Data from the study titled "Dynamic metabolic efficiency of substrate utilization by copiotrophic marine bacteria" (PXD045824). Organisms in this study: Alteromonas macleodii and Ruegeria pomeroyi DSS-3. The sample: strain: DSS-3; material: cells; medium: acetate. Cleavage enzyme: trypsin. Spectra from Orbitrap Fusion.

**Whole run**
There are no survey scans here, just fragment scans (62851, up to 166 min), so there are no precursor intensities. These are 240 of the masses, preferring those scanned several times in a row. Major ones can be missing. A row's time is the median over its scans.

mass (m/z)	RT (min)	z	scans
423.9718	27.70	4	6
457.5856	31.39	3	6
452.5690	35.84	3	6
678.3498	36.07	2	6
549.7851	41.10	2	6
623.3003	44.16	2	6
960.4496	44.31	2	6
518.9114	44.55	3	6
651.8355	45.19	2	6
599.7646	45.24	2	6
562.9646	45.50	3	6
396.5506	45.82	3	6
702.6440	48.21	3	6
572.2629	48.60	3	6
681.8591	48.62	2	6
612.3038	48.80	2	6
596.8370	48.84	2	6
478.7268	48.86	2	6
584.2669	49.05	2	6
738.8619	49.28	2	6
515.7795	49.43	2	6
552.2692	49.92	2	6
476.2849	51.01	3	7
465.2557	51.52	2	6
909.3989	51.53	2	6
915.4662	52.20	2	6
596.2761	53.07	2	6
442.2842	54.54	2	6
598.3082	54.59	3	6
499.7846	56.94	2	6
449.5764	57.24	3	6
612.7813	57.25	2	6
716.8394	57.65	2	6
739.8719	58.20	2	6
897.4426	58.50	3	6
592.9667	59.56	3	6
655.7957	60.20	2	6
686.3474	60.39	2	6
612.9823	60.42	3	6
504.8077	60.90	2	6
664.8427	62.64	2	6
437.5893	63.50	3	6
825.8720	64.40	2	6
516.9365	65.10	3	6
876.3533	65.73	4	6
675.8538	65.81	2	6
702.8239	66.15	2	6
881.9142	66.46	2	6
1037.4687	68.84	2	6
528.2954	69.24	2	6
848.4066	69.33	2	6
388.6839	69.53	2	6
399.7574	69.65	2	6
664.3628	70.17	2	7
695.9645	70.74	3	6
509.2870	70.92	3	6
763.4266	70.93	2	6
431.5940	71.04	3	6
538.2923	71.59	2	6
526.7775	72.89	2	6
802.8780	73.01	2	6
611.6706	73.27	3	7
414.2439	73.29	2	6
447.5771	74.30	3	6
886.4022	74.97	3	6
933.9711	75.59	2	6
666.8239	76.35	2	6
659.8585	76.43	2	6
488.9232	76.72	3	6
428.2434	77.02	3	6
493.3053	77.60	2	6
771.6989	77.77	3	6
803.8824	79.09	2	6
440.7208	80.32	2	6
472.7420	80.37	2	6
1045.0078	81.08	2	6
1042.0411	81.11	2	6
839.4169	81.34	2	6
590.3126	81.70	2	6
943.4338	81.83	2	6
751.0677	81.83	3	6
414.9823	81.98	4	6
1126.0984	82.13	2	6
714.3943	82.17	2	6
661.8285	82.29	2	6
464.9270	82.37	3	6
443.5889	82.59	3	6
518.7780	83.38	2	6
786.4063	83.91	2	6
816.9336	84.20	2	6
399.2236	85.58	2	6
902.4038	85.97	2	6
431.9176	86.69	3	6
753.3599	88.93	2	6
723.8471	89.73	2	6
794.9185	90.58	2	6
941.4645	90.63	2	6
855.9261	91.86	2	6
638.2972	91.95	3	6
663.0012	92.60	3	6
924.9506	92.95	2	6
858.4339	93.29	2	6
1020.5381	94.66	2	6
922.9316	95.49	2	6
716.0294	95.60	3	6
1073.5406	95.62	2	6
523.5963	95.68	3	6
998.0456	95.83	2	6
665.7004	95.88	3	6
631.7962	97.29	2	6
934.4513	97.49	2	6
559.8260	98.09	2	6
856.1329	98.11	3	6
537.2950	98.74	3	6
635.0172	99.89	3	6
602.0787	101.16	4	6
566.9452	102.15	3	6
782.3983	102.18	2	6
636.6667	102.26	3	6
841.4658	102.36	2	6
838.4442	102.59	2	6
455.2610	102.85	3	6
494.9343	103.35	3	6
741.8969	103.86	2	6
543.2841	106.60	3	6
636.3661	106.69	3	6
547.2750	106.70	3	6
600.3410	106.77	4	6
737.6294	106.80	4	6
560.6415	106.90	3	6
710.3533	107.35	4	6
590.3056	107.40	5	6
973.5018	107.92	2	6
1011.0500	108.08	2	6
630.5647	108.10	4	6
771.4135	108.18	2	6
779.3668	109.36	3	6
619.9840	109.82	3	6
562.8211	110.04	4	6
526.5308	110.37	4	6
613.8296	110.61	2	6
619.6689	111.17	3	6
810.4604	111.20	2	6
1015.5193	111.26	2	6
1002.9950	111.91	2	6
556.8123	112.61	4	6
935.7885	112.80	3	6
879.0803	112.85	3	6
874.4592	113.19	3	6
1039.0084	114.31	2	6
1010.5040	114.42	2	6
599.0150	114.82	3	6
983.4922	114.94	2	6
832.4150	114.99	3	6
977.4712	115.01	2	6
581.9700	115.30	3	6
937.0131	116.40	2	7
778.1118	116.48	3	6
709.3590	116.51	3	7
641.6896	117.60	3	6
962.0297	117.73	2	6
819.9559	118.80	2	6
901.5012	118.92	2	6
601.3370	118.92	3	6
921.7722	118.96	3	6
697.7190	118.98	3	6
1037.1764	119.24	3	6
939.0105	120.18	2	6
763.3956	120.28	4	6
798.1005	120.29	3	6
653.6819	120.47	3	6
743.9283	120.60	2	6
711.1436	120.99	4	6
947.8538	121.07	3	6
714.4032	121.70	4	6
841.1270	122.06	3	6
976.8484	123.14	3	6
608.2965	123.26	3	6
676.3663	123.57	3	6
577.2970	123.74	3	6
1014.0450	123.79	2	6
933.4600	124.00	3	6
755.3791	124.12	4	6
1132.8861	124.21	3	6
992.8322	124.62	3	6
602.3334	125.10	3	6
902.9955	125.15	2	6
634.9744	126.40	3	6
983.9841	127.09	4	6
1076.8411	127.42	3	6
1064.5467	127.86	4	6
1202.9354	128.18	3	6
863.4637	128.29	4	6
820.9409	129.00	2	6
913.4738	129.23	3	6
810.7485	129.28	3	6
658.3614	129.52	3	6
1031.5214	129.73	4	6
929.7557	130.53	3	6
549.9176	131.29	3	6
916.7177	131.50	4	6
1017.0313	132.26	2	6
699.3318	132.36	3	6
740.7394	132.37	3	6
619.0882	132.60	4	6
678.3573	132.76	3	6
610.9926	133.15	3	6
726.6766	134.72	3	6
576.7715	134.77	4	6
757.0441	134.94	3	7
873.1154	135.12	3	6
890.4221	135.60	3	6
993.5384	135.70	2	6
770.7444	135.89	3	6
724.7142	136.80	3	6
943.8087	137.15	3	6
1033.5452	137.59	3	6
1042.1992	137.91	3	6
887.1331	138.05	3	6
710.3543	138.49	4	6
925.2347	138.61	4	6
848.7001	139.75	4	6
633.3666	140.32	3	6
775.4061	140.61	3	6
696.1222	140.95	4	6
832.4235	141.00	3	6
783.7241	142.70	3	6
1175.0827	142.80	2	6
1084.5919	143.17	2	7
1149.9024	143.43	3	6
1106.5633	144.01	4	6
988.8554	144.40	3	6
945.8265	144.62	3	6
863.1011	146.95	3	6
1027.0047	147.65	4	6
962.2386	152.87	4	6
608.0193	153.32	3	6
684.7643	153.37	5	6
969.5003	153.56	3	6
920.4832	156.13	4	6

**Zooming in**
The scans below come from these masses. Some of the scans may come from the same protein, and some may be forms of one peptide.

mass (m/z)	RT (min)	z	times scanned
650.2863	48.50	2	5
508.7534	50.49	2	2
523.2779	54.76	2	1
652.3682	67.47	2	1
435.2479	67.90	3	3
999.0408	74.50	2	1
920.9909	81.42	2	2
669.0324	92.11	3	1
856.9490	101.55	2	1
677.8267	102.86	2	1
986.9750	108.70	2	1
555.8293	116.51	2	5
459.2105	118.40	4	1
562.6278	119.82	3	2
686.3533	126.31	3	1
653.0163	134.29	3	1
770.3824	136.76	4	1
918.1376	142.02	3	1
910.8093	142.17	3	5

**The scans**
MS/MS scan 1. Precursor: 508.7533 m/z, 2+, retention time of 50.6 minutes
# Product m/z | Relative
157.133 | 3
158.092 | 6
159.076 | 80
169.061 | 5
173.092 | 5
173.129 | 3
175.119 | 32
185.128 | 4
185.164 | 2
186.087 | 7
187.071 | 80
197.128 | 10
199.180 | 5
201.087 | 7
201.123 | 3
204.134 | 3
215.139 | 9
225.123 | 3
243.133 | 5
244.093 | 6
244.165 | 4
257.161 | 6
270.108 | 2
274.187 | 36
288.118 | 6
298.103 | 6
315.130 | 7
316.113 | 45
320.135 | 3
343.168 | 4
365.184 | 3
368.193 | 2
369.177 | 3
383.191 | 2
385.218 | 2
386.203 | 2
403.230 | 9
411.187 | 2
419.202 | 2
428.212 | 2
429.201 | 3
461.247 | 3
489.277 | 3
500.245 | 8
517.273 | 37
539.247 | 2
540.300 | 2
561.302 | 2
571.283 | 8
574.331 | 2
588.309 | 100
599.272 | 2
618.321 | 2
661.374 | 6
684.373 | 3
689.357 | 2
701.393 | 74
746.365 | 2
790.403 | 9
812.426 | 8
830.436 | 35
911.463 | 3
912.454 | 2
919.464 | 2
Top candidate: DAELANEVR
Chance of being right: 0.99
Could also be: -
Source protein: Phosphate-specific transport system accessory protein PhoU (phoU, Q5LS18)
Assigned peaks: 157.13: internal LA-CO | 158.09: y1-NH3 | 159.08: a2 | 169.06: b2-H2O | 173.09: internal AE-CO | 175.12: y1 | 185.13: internal LA | 186.09: internal AN | 187.07: b2 | 201.09: internal AE | 215.14: internal EL-CO | 225.12: internal EL-H2O | 243.13: internal EL | 244.09: internal NE | 257.16: y2-NH3 | 274.19: y2 | 288.12: a3 | 298.10: b3-H2O | 315.13: internal ANE | 316.11: b3 | 385.22: y3-H2O | 386.20: y3-NH3 | 403.23: y3 | 411.19: b4-H2O | 428.21: internal ELAN | 429.20: b4 | 517.27: y4 | 571.28: y5-NH3 | 588.31: y5 | 684.37: y6-NH3 | 701.39: y6 | 812.43: y7-H2O | 830.44: y7

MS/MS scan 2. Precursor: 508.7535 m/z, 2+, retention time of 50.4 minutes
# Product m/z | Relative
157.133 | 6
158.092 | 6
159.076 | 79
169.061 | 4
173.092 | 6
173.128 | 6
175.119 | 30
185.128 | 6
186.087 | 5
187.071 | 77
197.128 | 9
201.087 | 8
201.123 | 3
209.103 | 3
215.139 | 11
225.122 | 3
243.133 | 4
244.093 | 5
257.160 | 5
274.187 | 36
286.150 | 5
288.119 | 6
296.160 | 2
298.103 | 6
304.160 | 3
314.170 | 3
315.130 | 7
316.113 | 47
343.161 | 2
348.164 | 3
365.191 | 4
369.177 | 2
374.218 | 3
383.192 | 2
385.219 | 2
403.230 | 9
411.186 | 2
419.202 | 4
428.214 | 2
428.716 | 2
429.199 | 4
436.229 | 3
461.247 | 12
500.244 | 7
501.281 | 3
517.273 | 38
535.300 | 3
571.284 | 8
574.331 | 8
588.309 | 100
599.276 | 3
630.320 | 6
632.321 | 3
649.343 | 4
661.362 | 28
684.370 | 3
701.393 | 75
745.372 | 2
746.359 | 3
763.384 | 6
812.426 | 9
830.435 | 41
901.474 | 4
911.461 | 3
Same precursor as scan 1 and at about the same time. Shared peaks include that scan's b4, y1, y2, y3, y4, y5, y6 and y7.
Top candidate: DAELANEVR
Chance of being right: 0.99
Could also be: -
Source protein: Phosphate-specific transport system accessory protein PhoU (phoU, Q5LS18)
Assigned peaks: 157.13: internal LA-CO | 158.09: y1-NH3 | 159.08: a2 | 169.06: b2-H2O | 173.09: internal AE-CO | 175.12: y1 | 185.13: internal LA | 186.09: internal AN | 187.07: b2 | 201.09: internal AE | 215.14: internal EL-CO | 225.12: internal EL-H2O | 243.13: internal EL | 244.09: internal NE | 257.16: y2-NH3 | 274.19: y2 | 288.12: a3 | 296.16: internal AEL-H2O | 298.10: b3-H2O | 314.17: internal AEL | 315.13: internal ANE | 316.11: b3 | 343.16: internal NEV | 385.22: y3-H2O | 403.23: y3 | 411.19: b4-H2O | 428.21: internal ELAN | 429.20: b4 | 517.27: y4 | 571.28: y5-NH3 | 588.31: y5 | 684.37: y6-NH3 | 701.39: y6 | 812.43: y7-H2O | 830.44: y7 | 901.47: y8
Another precursor seems to contribute: QVHAVNNVSLSAQR (3+, m/z 508.27): 365.19: b3 | 436.23: b4 | 461.25: y4 | 535.30: b5 | 574.33: y5 | 649.34: b6 | 661.36: y6 | 763.38: b7

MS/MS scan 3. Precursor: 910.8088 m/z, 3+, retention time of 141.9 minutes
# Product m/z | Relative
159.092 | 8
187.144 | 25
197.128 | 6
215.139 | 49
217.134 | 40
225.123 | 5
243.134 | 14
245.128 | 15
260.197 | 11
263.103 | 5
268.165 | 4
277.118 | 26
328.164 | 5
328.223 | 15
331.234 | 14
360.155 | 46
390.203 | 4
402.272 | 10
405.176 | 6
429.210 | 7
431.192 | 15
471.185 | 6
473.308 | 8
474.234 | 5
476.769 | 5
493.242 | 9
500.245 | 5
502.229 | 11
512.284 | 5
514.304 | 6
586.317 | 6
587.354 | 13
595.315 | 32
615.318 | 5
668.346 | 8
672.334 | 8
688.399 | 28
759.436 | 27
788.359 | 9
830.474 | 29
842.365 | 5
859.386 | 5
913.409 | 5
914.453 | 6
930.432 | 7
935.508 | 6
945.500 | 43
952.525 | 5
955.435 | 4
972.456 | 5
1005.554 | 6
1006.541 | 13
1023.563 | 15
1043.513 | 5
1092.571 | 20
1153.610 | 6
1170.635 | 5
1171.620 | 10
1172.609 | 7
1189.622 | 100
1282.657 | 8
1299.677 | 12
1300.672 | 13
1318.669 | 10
Top candidate: TLIWNGPLGAFELEPFDAATNAAALK
Chance of being right: 0.99
Could also be: -
Source protein: Phosphoglycerate kinase (pgk, Q5LR94)
Assigned peaks: 159.09: imm(W) | 187.14: a2 | 197.13: b2-H2O | 215.14: b2 | 217.13: internal PF-CO | 225.12: internal EL-H2O | 243.13: internal EL | 245.13: internal PF | 260.20: y2 | 263.10: internal FD | 268.17: internal GPL | 277.12: internal FE | 328.16: internal NAAA | 328.22: b3 | 331.23: y3 | 360.16: internal PFD | 390.20: internal FEL | 402.27: y4 | 405.18: internal GAFE | 431.19: internal PFDA | 473.31: y5 | 502.23: internal PFDAA | 514.30: b4 | 587.35: y6 | 595.32: y12^2 | 615.32: internal PLGAFE | 668.35: b6-NH3 | 688.40: y7 | 759.44: y8 | 830.47: y9 | 935.51: b9-NH3 | 945.50: y10 | 952.53: b9 | 1005.55: b10-H2O | 1006.54: b10-NH3 | 1023.56: b10 | 1092.57: y11 | 1153.61: b11-NH3 | 1170.64: b11 | 1171.62: y12-H2O | 1189.62: y12 | 1282.66: b12-NH3 | 1299.68: b12 | 1300.67: b12 13C | 1318.67: y13

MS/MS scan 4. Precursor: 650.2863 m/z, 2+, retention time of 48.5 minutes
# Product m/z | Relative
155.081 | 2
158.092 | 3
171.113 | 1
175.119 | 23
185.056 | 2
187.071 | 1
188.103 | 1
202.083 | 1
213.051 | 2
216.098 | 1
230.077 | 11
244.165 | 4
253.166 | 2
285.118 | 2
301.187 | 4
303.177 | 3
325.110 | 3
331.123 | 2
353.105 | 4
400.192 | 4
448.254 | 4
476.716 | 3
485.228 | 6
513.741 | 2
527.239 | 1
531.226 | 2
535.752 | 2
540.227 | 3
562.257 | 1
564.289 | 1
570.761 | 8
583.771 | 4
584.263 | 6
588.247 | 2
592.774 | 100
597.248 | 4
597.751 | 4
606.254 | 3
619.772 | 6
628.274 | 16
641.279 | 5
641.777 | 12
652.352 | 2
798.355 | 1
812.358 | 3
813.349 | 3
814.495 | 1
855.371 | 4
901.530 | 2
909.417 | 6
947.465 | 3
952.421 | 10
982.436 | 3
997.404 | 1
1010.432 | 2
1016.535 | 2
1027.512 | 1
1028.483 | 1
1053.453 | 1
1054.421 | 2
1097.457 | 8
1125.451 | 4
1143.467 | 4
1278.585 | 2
Top candidate: unidentified

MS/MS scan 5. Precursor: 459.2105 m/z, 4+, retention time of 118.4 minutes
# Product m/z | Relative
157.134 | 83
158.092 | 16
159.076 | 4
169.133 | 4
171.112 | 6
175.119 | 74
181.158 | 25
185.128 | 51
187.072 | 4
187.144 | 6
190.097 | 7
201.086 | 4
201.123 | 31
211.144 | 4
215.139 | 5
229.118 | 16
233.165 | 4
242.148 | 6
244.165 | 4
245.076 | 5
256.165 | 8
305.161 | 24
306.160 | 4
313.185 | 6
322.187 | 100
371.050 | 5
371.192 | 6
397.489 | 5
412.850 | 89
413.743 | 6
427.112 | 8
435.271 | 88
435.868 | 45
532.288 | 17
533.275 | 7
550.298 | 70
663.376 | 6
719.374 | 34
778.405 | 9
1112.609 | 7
Top candidate: unknown

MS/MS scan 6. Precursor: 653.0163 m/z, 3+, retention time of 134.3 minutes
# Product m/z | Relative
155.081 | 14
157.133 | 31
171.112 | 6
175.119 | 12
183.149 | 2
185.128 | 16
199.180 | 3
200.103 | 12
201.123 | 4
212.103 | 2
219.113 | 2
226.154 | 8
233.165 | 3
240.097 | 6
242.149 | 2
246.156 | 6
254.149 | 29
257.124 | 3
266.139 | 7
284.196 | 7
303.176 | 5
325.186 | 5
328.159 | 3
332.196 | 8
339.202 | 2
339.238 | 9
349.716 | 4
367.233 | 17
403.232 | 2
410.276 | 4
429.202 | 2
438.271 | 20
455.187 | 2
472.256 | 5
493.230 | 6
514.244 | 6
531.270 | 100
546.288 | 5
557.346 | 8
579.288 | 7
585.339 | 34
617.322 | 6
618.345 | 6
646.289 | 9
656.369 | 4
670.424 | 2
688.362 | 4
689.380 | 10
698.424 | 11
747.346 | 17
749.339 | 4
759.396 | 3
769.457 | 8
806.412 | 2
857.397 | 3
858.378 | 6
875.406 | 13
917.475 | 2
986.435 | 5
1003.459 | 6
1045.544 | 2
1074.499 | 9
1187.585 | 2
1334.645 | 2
Top candidate: unknown
A peptide near this m/z would explain some peaks: ALPGVIAFIAQQTDPMQR (3+, m/z 652.68): 175.12: y1 | 185.13: b2 | 303.18: y2 | 339.20: b4 | 438.27: b5 | 531.27: y4 | 747.35: y6 | 769.46: b8 | 875.41: y7 | 1003.46: y8 | 1074.50: y9 | 1187.59: y10 | 1334.65: y11

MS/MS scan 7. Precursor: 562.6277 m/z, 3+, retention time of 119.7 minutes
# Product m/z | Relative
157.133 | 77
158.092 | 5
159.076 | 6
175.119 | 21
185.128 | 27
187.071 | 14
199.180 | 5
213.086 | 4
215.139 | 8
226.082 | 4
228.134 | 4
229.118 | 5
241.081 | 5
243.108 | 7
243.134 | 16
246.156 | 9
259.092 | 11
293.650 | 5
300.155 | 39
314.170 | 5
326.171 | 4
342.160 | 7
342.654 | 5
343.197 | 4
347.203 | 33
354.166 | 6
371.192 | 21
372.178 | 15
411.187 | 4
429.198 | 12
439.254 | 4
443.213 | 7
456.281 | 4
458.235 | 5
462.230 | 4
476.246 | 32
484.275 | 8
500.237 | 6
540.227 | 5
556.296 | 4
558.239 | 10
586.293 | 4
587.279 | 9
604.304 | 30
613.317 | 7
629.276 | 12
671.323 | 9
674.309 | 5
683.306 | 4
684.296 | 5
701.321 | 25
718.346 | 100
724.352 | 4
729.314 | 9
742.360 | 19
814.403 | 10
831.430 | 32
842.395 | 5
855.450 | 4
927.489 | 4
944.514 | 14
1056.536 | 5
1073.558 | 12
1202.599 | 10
Top candidate: AIDALEELINQETAR
Chance of being right: 0.99
Could also be: -
Source protein: Phosphate-specific transport system accessory protein PhoU (phoU, Q5LS18)
Assigned peaks: 157.13: a2 | 158.09: y1-NH3 | 159.08: internal DA-CO | 175.12: y1 | 185.13: b2 | 187.07: internal DA | 215.14: internal LE-CO | 228.13: internal IN | 229.12: internal ID | 241.08: internal EE-H2O | 243.11: internal NQ | 243.13: internal LE | 246.16: y2 | 259.09: internal EE | 293.65: y5-H2O^2 | 300.16: b3 | 314.17: internal ALE | 343.20: a4 | 347.20: y3 | 354.17: internal LEE-H2O | 371.19: b4 | 372.18: internal LEE | 429.20: internal DALE | 443.21: internal ALEE | 456.28: a5 | 458.24: y4-H2O | 476.25: y4 | 484.28: b5 | 586.29: y5-H2O | 587.28: y5-NH3 | 604.30: y5 | 613.32: b6 | 701.32: y6-NH3 | 718.35: y6 | 724.35: b7-H2O | 742.36: b7 | 814.40: y7-NH3 | 831.43: y7 | 855.45: b8 | 927.49: y8-NH3 | 944.51: y8 | 1056.54: y9-NH3 | 1073.56: y9 | 1202.60: y10

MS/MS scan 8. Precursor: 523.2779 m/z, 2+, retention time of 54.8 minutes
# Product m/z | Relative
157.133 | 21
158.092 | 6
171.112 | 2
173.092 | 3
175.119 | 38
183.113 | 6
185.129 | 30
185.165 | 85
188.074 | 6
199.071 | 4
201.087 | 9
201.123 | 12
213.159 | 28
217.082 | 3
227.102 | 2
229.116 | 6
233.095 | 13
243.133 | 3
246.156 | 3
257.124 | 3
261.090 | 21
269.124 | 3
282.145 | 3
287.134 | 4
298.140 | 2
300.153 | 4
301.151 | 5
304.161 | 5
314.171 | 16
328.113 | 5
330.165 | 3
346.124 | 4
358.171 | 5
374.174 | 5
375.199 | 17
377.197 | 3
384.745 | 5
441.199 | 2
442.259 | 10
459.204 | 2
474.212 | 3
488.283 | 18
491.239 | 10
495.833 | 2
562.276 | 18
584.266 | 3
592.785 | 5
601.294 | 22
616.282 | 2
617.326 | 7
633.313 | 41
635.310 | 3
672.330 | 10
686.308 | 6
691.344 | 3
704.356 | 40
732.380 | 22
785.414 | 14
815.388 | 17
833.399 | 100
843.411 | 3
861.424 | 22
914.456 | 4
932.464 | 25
Top candidate: LAEVAANMAR
Chance of being right: 0.99
Could also be: -
Source protein: tRNA(Ile)-lysidine synthase (tilS, Q5LNU7)
Assigned peaks: 157.13: a2 | 158.09: y1-NH3 | 175.12: y1 | 185.13: b2 | 246.16: y2 | 257.12: internal AAN | 282.15: internal AEV-H2O | 300.15: internal AEV | 314.17: b3 | 377.20: y3 | 474.21: y4-NH3 | 491.24: y4 | 562.28: y5 | 616.28: y6-NH3 | 633.31: y6 | 732.38: y7 | 843.41: y8-H2O | 861.42: y8 | 914.46: y9-H2O | 932.46: y9
Another precursor seems to contribute: MELAPEAER (2+, m/z 523.25): 261.09: b2 | 304.16: y2 | 374.17: b3 | 375.20: y3 | 601.29: y5 | 672.33: y6 | 785.41: y7

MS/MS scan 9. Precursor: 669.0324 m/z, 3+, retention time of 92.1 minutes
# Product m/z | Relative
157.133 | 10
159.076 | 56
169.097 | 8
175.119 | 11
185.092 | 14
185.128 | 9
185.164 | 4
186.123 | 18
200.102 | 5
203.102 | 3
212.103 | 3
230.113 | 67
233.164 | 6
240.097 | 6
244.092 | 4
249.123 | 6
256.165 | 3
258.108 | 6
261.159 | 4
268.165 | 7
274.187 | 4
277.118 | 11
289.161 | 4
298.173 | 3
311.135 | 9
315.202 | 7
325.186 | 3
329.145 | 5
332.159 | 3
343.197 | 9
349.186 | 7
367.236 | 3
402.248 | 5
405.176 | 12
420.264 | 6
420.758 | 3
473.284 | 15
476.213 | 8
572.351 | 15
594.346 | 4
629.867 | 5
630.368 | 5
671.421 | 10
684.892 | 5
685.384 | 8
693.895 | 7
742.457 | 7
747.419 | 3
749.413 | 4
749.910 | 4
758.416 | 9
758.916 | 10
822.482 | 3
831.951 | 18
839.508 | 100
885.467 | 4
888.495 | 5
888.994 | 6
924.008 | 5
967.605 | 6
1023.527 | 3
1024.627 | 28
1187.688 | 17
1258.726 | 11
Top candidate: SAALFEQAYGKPAVVALNR
Chance of being right: 0.99
Could also be: -
Source protein: Oxidoreductase, FAD-binding protein (SPO0642, Q5LVQ8)
Assigned peaks: 157.13: internal AL-CO | 159.08: b2 | 169.10: internal PA | 175.12: y1 | 185.13: internal AL | 186.12: internal GK | 200.10: internal QA | 212.10: b3-H2O | 230.11: b3 | 233.16: internal LF-CO | 240.10: internal EQ-H2O | 249.12: internal FE-CO | 256.17: internal AAL | 258.11: internal EQ | 261.16: internal LF | 268.17: internal PAV | 277.12: internal FE | 289.16: y2 | 311.14: internal EQA-H2O | 315.20: a4 | 325.19: b4-H2O | 329.15: internal EQA | 343.20: b4 | 349.19: internal YGK | 367.24: internal PAVV | 402.25: y3 | 405.18: internal FEQ | 473.28: y4 | 476.21: internal FEQA | 572.35: y5 | 594.35: y11^2 | 629.87: y12^2 | 630.37: y12^2 13C | 671.42: y6 | 685.38: y13-NH3^2 | 693.90: y13^2 | 742.46: y7 | 749.41: y14-H2O^2 | 749.91: y14-NH3^2 | 758.42: y14^2 | 758.92: y14^2 13C | 822.48: y8-NH3 | 831.95: y15^2 | 839.51: y8 | 888.50: y16^2 | 888.99: y16^2 13C | 924.01: y17^2 | 967.61: y9 | 1024.63: y10 | 1187.69: y11 | 1258.73: y12

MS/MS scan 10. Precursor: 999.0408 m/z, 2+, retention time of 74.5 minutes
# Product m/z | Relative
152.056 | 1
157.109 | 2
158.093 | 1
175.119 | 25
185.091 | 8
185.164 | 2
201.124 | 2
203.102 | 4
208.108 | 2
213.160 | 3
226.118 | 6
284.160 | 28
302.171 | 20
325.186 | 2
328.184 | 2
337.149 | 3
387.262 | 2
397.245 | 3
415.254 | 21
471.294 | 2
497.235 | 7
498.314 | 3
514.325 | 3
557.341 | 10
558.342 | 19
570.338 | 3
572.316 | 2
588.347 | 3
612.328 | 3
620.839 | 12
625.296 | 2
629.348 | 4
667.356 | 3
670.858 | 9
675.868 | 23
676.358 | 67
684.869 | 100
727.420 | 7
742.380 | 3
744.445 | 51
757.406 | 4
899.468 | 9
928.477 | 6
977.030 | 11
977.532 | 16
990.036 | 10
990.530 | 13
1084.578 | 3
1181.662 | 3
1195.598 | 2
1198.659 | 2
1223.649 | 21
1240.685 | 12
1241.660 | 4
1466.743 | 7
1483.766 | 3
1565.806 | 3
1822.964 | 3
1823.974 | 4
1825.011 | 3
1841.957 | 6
Top candidate: TTVLVDQPQVGDSAAALRR
Chance of being right: 0.99
Could also be: -
Source protein: Phosphate-specific transport system accessory protein PhoU (phoU, Q5LS18)
Assigned peaks: 157.11: y1-H2O | 158.09: y1-NH3 | 175.12: y1 | 185.09: b2-H2O | 185.16: internal VL-CO | 201.12: internal TV | 203.10: b2 | 213.16: internal VL | 226.12: internal QP | 284.16: b3-H2O | 302.17: b3 | 325.19: internal PQV | 328.18: internal LVD | 387.26: a4 | 397.25: b4-H2O | 415.25: b4 | 497.24: internal PQVGD | 498.31: y4-NH3 | 514.33: b5 | 572.32: y11^2 | 612.33: y12-NH3^2 | 620.84: y12^2 | 629.35: b6 | 675.87: y13-H2O^2 | 676.36: y13-NH3^2 | 684.87: y13^2 | 727.42: y7-NH3 | 742.38: y14^2 | 744.45: y7 | 757.41: b7 | 899.47: y9-NH3 | 990.04: parent-H2O^2 | 990.53: parent-NH3^2 | 1223.65: y12-NH3 | 1240.69: y12 | 1466.74: y14-NH3 | 1483.77: y14 | 1565.81: y15-NH3 | 1822.96: b18 | 1823.97: b18 13C

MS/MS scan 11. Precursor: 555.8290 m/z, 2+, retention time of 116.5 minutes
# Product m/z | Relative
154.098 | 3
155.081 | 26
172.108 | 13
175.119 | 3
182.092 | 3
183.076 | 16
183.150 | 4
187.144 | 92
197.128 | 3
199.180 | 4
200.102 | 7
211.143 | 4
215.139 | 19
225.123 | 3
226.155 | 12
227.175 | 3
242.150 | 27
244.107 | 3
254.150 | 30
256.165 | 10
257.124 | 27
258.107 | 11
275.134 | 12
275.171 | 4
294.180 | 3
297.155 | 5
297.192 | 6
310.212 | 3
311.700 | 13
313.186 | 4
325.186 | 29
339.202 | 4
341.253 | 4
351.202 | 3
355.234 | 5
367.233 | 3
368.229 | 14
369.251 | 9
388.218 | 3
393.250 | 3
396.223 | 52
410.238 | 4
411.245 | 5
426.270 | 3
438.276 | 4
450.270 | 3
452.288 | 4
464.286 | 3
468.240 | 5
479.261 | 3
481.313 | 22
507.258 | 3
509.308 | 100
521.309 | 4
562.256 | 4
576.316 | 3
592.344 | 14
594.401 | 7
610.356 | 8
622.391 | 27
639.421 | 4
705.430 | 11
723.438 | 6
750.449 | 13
Top candidate: TLPGVAALIQAG
Chance of being right: 0.90
Could also be: -
Source protein: Phosphoglycerate kinase (pgk, Q5LR94)
Assigned peaks: 187.14: a2 | 197.13: b2-H2O | 215.14: b2 | 242.15: internal VAA | 254.15: internal PGV | 256.17: internal AAL | 257.12: y3-H2O | 258.11: y3-NH3 | 275.13: y3 | 294.18: b3-H2O | 313.19: internal IQA | 325.19: internal PGVA | 351.20: b4-H2O | 355.23: internal LIQ | 367.23: internal LPGV | 369.25: internal AALI | 388.22: y4 | 396.22: internal PGVAA | 426.27: internal ALIQ | 450.27: b5-H2O | 509.31: internal PGVAAL | 521.31: b6-H2O | 592.34: b7-H2O | 610.36: b7 | 705.43: b8-H2O | 723.44: b8

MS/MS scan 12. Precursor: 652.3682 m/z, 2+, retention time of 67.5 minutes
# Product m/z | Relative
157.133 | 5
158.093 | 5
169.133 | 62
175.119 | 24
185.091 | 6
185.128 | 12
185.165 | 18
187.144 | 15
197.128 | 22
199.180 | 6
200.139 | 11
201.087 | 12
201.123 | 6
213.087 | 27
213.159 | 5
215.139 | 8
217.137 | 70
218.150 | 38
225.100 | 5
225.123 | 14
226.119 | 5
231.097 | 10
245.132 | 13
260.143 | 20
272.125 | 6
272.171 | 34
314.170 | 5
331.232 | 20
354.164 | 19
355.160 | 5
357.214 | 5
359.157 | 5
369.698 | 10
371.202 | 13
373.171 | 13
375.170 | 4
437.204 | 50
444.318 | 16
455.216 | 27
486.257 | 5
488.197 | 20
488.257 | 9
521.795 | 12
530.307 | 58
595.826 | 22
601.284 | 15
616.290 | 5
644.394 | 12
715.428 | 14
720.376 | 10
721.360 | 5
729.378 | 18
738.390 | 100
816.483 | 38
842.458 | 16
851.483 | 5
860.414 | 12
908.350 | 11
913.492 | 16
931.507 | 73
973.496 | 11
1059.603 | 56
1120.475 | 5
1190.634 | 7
Top candidate: IMKDTAAEILAK
Chance of being right: 0.99
Could also be: -
Source protein: Phosphoglycerate kinase (pgk, Q5LR94)
Assigned peaks: 157.13: internal LA-CO | 185.13: internal LA | 200.14: y2-H2O | 201.09: internal AE | 201.12: y2-NH3 | 217.14: a2 | 218.15: y2 | 245.13: b2 | 260.14: internal MK | 272.13: internal AAE | 314.17: internal AEI | 331.23: y3 | 359.16: internal DTAA | 373.17: internal TAAE | 375.17: internal MKD | 444.32: y4 | 488.26: b4 | 521.80: y10-NH3^2 | 530.31: y10^2 | 595.83: y11^2 | 644.39: y6 | 715.43: y7 | 816.48: y8 | 860.41: b8 | 913.49: y9-H2O | 931.51: y9 | 973.50: b9 | 1059.60: y10 | 1190.63: y11

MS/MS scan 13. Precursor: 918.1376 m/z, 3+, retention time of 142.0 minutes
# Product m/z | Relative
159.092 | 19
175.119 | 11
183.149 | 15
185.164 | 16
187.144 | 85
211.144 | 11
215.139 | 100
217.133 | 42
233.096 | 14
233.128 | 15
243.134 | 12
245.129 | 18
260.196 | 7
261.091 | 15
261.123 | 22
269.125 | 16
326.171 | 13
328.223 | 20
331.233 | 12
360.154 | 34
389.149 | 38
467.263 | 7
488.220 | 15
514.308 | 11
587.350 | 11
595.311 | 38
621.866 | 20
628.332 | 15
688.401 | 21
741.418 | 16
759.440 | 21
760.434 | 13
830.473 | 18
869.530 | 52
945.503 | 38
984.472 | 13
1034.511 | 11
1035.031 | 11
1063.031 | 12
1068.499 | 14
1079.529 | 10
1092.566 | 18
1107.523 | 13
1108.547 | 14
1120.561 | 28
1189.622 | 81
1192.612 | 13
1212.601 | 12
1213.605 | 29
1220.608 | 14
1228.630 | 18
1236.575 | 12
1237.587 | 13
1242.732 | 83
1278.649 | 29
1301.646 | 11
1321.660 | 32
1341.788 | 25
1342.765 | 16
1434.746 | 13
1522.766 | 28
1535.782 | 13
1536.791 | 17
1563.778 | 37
Against scan 3, the neutral mass is about 21.99 Da heavier. Shared peaks include scan 3's y6, y7, y8, y9, y10, y11, y12 and y12^2. Shifted by that mass: that scan's b12 to 1321.66.
Top candidate: TLIWNGPLGAFELEPFDAATNAAALK, carrying a sodium ion in place of a proton (+21.982 Da) at an undetermined site
Chance of being right: 0.90
Could also be: -
Source protein: Phosphoglycerate kinase (pgk, Q5LR94)
Assigned peaks: 159.09: imm(W) | 183.15: internal PL-CO | 187.14: a2 | 211.14: internal PL | 215.14: b2 | 217.13: internal PF-CO | 243.13: internal LE | 245.13: internal PF | 260.20: y2 | 269.13: internal NGP | 328.22: b3 | 331.23: y3 | 360.15: internal PFD | 514.31: b4 | 587.35: y6 | 595.31: y12^2 | 688.40: y7 | 741.42: y8-H2O | 759.44: y8 | 830.47: y9 | 945.50: y10 | 1034.51: y20^2 | 1063.03: y21^2 | 1092.57: y11 | 1189.62: y12 | 1301.65: y13-NH3 | 1321.66: b12 | 1434.75: b13 | 1535.78: a14 | 1536.79: a14 13C | 1563.78: b14

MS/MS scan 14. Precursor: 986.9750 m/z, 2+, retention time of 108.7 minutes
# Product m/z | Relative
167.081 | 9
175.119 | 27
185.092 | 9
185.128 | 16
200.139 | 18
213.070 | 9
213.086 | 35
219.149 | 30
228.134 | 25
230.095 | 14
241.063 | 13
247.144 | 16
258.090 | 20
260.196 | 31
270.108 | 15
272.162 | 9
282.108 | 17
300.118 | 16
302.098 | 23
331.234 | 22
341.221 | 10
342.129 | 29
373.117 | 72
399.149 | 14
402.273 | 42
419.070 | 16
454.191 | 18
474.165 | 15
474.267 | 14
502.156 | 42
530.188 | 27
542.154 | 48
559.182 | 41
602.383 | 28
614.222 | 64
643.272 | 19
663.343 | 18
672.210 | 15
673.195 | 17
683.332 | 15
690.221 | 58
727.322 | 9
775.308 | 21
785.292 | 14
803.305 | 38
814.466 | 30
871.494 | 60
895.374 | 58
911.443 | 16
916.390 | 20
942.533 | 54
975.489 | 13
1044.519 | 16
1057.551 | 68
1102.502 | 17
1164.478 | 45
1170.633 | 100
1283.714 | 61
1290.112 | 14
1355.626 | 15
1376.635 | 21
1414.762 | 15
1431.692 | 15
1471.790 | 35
Top candidate: C(cam)PDEGMILDAGPDSLAAIK
Chance of being right: 0.99
Could also be: -
Source protein: Phosphoglycerate kinase (pgk, Q5LR94)
Assigned peaks: 185.09: internal PD-CO | 185.13: internal LA | 213.09: internal PD | 230.10: a2 | 258.09: b2 | 260.20: y2 | 270.11: internal GPD | 272.16: internal SLA | 282.11: internal PDS-H2O | 300.12: internal PDS | 302.10: internal DEG | 331.23: y3 | 342.13: internal PDE | 373.12: b3 | 399.15: internal PDEG | 402.27: y4 | 474.17: a4 | 502.16: b4 | 530.19: internal PDEGM | 559.18: b5 | 602.38: y6 | 643.27: internal PDEGMI | 672.21: b6-H2O | 690.22: b6 | 775.31: a7 | 785.29: b7-H2O | 803.31: b7 | 814.47: y8 | 871.49: y9 | 916.39: b8 | 942.53: y10 | 1057.55: y11 | 1170.63: y12 | 1283.71: y13 | 1414.76: y14 | 1471.79: y15

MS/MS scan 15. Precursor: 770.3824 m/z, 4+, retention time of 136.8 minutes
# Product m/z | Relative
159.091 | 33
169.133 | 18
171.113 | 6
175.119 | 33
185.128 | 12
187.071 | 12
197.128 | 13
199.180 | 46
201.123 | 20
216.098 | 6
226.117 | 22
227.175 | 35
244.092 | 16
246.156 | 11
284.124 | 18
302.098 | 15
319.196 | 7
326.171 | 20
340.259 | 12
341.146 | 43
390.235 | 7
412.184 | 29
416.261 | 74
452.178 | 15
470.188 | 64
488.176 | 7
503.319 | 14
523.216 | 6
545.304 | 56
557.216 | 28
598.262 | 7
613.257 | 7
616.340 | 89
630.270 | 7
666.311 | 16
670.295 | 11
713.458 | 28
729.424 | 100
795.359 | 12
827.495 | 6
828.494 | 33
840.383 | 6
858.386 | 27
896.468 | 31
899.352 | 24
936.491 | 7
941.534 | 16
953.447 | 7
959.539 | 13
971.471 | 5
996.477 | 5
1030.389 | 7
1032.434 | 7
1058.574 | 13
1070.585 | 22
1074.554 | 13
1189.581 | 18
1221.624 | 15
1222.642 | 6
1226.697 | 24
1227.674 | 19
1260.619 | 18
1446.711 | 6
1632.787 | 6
Top candidate: LIISPADADPVEPQDAWADDMVLAEGLAR
Chance of being right: 0.99
Could also be: -
Source protein: Oxidoreductase, FAD-binding protein (SPO0642, Q5LVQ8)
Assigned peaks: 159.09: imm(W) | 169.13: internal PV-CO | 171.11: internal GL | 175.12: y1 | 185.13: internal LA | 187.07: internal AD | 197.13: internal PV | 199.18: a2 | 201.12: internal IS | 226.12: internal PQ | 227.18: b2 | 244.09: internal QD | 246.16: y2 | 284.12: internal PAD | 302.10: internal DAD | 326.17: internal PVE | 340.26: b3 | 341.15: internal PQD | 412.18: internal PQDA | 416.26: y4 | 470.19: internal EPQD | 488.18: internal WADD | 545.30: y5 | 598.26: internal PQDAW | 616.34: y6 | 666.31: internal PVEPQD | 729.42: y7 | 828.49: y8 | 896.47: b9 | 941.53: y9-H2O | 959.54: y9 | 1074.55: y10 | 1189.58: y11 | 1221.62: b12 | 1260.62: y12 | 1446.71: y13
Another precursor seems to contribute: QSADEVLDLLGVENNPILATAK (3+, m/z 770.74): 216.10: b2 | 319.20: y3 | 390.24: y4 | 503.32: y5 | 630.27: b6 | 713.46: y7 | 827.50: y8 | 858.39: b8 | 971.47: b9 | 1070.59: y10

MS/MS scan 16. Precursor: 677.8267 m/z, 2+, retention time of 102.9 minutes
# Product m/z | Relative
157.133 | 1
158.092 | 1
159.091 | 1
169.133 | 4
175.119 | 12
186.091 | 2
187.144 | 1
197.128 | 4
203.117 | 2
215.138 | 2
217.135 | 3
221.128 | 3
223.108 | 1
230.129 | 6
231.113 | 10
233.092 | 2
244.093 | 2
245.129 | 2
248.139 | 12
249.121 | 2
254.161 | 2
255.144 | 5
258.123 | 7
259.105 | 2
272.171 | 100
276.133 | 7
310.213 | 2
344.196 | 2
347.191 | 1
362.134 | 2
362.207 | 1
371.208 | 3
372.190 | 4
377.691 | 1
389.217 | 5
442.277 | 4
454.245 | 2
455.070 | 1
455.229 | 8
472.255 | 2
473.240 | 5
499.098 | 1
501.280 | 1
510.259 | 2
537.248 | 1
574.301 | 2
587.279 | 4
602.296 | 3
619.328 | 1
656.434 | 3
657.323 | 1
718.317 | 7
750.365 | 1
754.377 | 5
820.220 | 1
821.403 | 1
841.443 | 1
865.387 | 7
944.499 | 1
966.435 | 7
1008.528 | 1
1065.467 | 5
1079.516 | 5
Top candidate: QFLTFMAEDPR
Chance of being right: 0.99
Could also be: -
Source protein: Phosphate-specific transport system accessory protein PhoU (phoU, Q5LS18)
Assigned peaks: 158.09: y1-NH3 | 175.12: y1 | 187.14: internal LT-CO | 197.13: internal LT-H2O | 215.14: internal LT | 221.13: internal TF-CO | 231.11: internal TF-H2O | 248.14: a2 | 249.12: internal TF | 254.16: y2-H2O | 255.14: y2-NH3 | 258.12: b2-H2O | 259.11: b2-NH3 | 272.17: y2 | 276.13: b2 | 344.20: internal FLT-H2O | 362.21: internal FLT | 371.21: b3-H2O | 372.19: b3-NH3 | 389.22: b3 | 472.26: b4-H2O | 473.24: b4-NH3 | 587.28: y5 | 619.33: b5-H2O | 718.32: y6 | 750.37: b6-H2O | 821.40: b7-H2O | 865.39: y7 | 966.44: y8 | 1065.47: b9-H2O | 1079.52: y9

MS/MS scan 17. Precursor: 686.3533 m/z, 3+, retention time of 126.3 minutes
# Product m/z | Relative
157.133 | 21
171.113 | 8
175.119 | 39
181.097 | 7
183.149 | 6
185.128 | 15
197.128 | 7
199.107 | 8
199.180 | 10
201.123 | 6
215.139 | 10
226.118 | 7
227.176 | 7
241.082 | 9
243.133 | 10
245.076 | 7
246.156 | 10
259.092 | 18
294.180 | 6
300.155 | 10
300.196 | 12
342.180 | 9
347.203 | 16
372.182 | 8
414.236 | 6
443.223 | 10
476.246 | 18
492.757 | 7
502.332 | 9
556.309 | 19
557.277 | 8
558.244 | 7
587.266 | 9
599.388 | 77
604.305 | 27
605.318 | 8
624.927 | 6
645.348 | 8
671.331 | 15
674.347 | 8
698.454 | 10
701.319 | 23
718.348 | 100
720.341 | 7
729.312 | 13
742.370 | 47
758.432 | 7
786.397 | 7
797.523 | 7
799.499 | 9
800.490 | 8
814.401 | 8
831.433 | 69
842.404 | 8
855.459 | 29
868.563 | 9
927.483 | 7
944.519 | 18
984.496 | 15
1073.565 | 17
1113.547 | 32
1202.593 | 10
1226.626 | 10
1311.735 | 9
Against scan 7, the neutral mass is about 371.18 Da heavier. Shared peaks include scan 7's y3, y4, y5, y6, y7, y8, y9 and y10. Moved by the same mass: that scan's b2 to 556.31 (b6 here), b3 to 671.33 (b7 here), b4 to 742.37 (b8 here), b5 to 855.46 (b9 here), b6 to 984.50 (b10 here).
Top candidate: AGDKAIDALEELINQETAR
Chance of being right: 0.99
Could also be: -
Source protein: Phosphate-specific transport system accessory protein PhoU (phoU, Q5LS18)
Assigned peaks: 157.13: internal AI-CO | 175.12: y1 | 185.13: internal AI | 199.18: internal LI-CO | 215.14: internal LE-CO | 227.18: internal LI | 241.08: internal EE-H2O | 243.13: internal LE | 246.16: y2 | 259.09: internal EE | 300.16: internal AID | 347.20: y3 | 372.18: b4 | 443.22: b5 | 476.25: y4 | 492.76: b10^2 | 556.31: b6 | 557.28: b11^2 | 604.31: y5 | 671.33: b7 | 701.32: y6-NH3 | 718.35: y6 | 742.37: b8 | 814.40: y7-NH3 | 831.43: y7 | 855.46: b9 | 927.48: y8-NH3 | 944.52: y8 | 984.50: b10 | 1073.57: y9 | 1113.55: b11 | 1202.59: y10 | 1226.63: b12

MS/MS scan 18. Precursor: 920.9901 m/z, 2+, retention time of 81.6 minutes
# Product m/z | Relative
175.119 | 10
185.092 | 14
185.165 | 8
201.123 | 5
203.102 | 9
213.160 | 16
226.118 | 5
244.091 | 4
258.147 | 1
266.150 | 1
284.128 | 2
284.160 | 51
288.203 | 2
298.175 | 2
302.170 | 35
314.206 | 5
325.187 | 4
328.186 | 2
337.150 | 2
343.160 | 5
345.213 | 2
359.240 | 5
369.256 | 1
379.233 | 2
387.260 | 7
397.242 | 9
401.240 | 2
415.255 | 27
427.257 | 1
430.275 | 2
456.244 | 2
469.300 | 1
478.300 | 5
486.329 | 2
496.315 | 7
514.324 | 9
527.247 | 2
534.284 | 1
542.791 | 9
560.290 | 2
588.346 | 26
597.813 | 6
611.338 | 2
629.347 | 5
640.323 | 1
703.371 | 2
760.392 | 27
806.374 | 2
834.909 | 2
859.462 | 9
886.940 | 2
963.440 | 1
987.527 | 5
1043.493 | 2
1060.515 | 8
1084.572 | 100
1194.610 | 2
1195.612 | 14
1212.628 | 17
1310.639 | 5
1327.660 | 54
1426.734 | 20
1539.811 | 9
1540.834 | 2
Against scan 10, this peptide measures about 156.10 Da lighter. Recurring here: that scan's b2, b3, b4, b5, b6 and y1. Moved by the same mass, divided by the ion's charge: scan 10's y7 to 588.35 (y6 here), y12 to 1084.57 (y11 here), y12^2 to 542.79 (y11^2 here), y14 to 1327.66 (y13 here).
Top candidate: TTVLVDQPQVGDSAAALR
Chance of being right: 0.99
Could also be: -
Source protein: Phosphate-specific transport system accessory protein PhoU (phoU, Q5LS18)
Assigned peaks: 175.12: y1 | 185.09: b2-H2O | 185.17: internal VL-CO | 201.12: internal TV | 203.10: b2 | 213.16: internal VL | 226.12: internal QP | 244.09: internal DQ | 284.16: b3-H2O | 288.20: y2 | 302.17: b3 | 314.21: internal TVL | 325.19: internal PQV | 328.19: internal LVD | 343.16: internal VDQ | 359.24: y3 | 387.26: a4 | 397.24: b4-H2O | 415.26: b4 | 427.26: internal VLVD | 430.28: y4 | 456.24: internal LVDQ | 486.33: a5 | 496.32: b5-H2O | 514.32: b5 | 534.28: y11-NH3^2 | 542.79: y11^2 | 588.35: y6 | 597.81: y12-H2O^2 | 611.34: b6-H2O | 629.35: b6 | 703.37: y7 | 760.39: y8 | 859.46: y9 | 987.53: y10 | 1084.57: y11 | 1194.61: y12-H2O | 1195.61: y12-NH3 | 1212.63: y12 | 1310.64: y13-NH3 | 1327.66: y13 | 1426.73: y14 | 1539.81: y15

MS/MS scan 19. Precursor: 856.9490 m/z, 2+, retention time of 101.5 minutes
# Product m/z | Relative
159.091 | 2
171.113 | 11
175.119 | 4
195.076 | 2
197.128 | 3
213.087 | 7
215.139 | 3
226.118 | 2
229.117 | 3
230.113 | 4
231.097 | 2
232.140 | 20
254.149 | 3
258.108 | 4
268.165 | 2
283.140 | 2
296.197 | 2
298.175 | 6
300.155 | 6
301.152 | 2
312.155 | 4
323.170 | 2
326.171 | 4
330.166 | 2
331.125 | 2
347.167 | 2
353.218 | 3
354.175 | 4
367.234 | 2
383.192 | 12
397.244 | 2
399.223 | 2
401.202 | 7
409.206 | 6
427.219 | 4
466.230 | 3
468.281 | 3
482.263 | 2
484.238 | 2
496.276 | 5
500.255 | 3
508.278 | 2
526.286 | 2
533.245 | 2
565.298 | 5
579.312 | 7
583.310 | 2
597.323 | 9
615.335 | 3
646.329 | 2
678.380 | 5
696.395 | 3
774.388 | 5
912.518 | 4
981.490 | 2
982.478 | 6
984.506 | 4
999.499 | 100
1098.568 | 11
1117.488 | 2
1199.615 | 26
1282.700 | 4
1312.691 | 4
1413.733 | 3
Top candidate: AVETLTVPQGALWDGR
Chance of being right: 0.99
Could also be: -
Source protein: tRNA(Ile)-lysidine synthase (tilS, Q5LNU7)
Assigned peaks: 159.09: imm(W) | 171.11: b2 | 175.12: y1 | 197.13: internal VP | 213.09: internal ET-H2O | 215.14: internal TL | 226.12: internal PQ | 229.12: internal VE | 231.10: internal ET | 232.14: y2 | 283.14: internal PQG | 298.18: internal TVP | 300.16: b3 | 312.16: internal VET-H2O | 330.17: internal VET | 347.17: y3 | 354.18: internal PQGA | 383.19: b4-H2O | 401.20: b4 | 496.28: b5-H2O | 500.26: y9^2 | 533.25: y4 | 597.32: b6-H2O | 615.34: b6 | 646.33: y5 | 696.40: b7-H2O | 774.39: y7 | 981.49: y9-H2O | 982.48: y9-NH3 | 999.50: y9 | 1098.57: y10 | 1199.62: y11 | 1312.69: y12

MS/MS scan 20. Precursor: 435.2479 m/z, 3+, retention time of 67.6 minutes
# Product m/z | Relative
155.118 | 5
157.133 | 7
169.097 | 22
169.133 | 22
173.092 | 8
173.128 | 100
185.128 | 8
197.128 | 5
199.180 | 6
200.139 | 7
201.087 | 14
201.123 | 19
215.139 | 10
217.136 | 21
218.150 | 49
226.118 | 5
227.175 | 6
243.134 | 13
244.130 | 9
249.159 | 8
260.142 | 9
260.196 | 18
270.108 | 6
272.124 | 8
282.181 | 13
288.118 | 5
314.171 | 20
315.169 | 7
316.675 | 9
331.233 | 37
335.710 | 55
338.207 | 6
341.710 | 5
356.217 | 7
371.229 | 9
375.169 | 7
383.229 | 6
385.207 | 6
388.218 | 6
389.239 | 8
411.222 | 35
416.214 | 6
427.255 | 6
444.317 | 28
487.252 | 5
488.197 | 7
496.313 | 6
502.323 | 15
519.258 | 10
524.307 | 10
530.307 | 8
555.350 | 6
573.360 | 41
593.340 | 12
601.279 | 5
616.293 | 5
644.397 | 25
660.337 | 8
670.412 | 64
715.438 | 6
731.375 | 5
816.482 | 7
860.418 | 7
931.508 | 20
The same neutral mass as scan 12, at another charge and at about the same time. Recurring here: scan 12's y2, y3, y4, y6, y7, y8, y9 and y10^2.
Top candidate: IMKDTAAEILAK
Chance of being right: 0.99
Could also be: -
Source protein: Phosphoglycerate kinase (pgk, Q5LR94)
Assigned peaks: 200.14: y2-H2O | 201.12: y2-NH3 | 217.14: a2 | 218.15: y2 | 226.12: internal TAA-H2O | 244.13: internal TAA | 270.11: internal DTA-H2O | 272.12: internal AAE | 288.12: internal DTA | 314.17: internal AEI | 331.23: y3 | 338.21: internal EIL-H2O | 356.22: internal EIL | 375.17: internal MKD | 385.21: internal AAEI | 416.21: internal KDTA | 427.26: internal AEIL | 444.32: y4 | 487.25: b9^2 | 530.31: y10^2 | 555.35: y5-H2O | 573.36: y5 | 644.40: y6 | 660.34: b6 | 715.44: y7 | 731.38: b7 | 816.48: y8 | 860.42: b8 | 931.51: y9

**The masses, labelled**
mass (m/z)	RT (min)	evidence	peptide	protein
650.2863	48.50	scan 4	unassigned	-
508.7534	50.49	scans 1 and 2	DAELANEVR	phoU
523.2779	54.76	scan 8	LAEVAANMAR	tilS
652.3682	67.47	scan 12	IMKDTAAEILAK	pgk
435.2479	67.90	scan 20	IMKDTAAEILAK	pgk
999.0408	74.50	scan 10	TTVLVDQPQVGDSAAALRR	phoU
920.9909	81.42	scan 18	TTVLVDQPQVGDSAAALR	phoU
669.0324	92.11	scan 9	SAALFEQAYGKPAVVALNR	Oxidoreductase, FAD-binding protein (Q5LVQ8)
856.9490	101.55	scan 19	AVETLTVPQGALWDGR	tilS
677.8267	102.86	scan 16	QFLTFMAEDPR	phoU
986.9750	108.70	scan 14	C(cam)PDEGMILDAGPDSLAAIK	pgk
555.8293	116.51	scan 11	TLPGVAALIQAG	pgk
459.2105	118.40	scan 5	unassigned	-
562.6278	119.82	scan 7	AIDALEELINQETAR	phoU
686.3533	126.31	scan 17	AGDKAIDALEELINQETAR	phoU
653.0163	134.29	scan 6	unassigned	-
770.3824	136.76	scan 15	LIISPADADPVEPQDAWADDMVLAEGLAR	Oxidoreductase, FAD-binding protein (Q5LVQ8)
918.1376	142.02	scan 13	TLIWNGPLGAFELEPFDAATNAAALK with a sodium ion in place of a proton (+21.982 Da) (unlocalised)	pgk
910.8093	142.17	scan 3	TLIWNGPLGAFELEPFDAATNAAALK	pgk

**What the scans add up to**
- Scans 1, 2, 7, 10, 16, 17 and 18: 6 peptides of Phosphate-specific transport system accessory protein PhoU (phoU, Q5LS18). These scans cover residues 43-70, 109-127 and 171-181 of its 233 residues.
- Scans 3, 11, 12, 13, 14 and 20: 4 peptides of Phosphoglycerate kinase (pgk, Q5LR94). These scans cover residues 241-252, 286-304, 312-337 and 387-398 of its 398 residues.
- Scans 8 and 19: 2 peptides of tRNA(Ile)-lysidine synthase (tilS, Q5LNU7). These scans cover residues 219-228 and 325-340 of its 419 residues.
- Scans 9 and 15: 2 peptides of Oxidoreductase, FAD-binding protein (SPO0642, Q5LVQ8). These scans cover residues 43-61 and 243-271 of its 356 residues.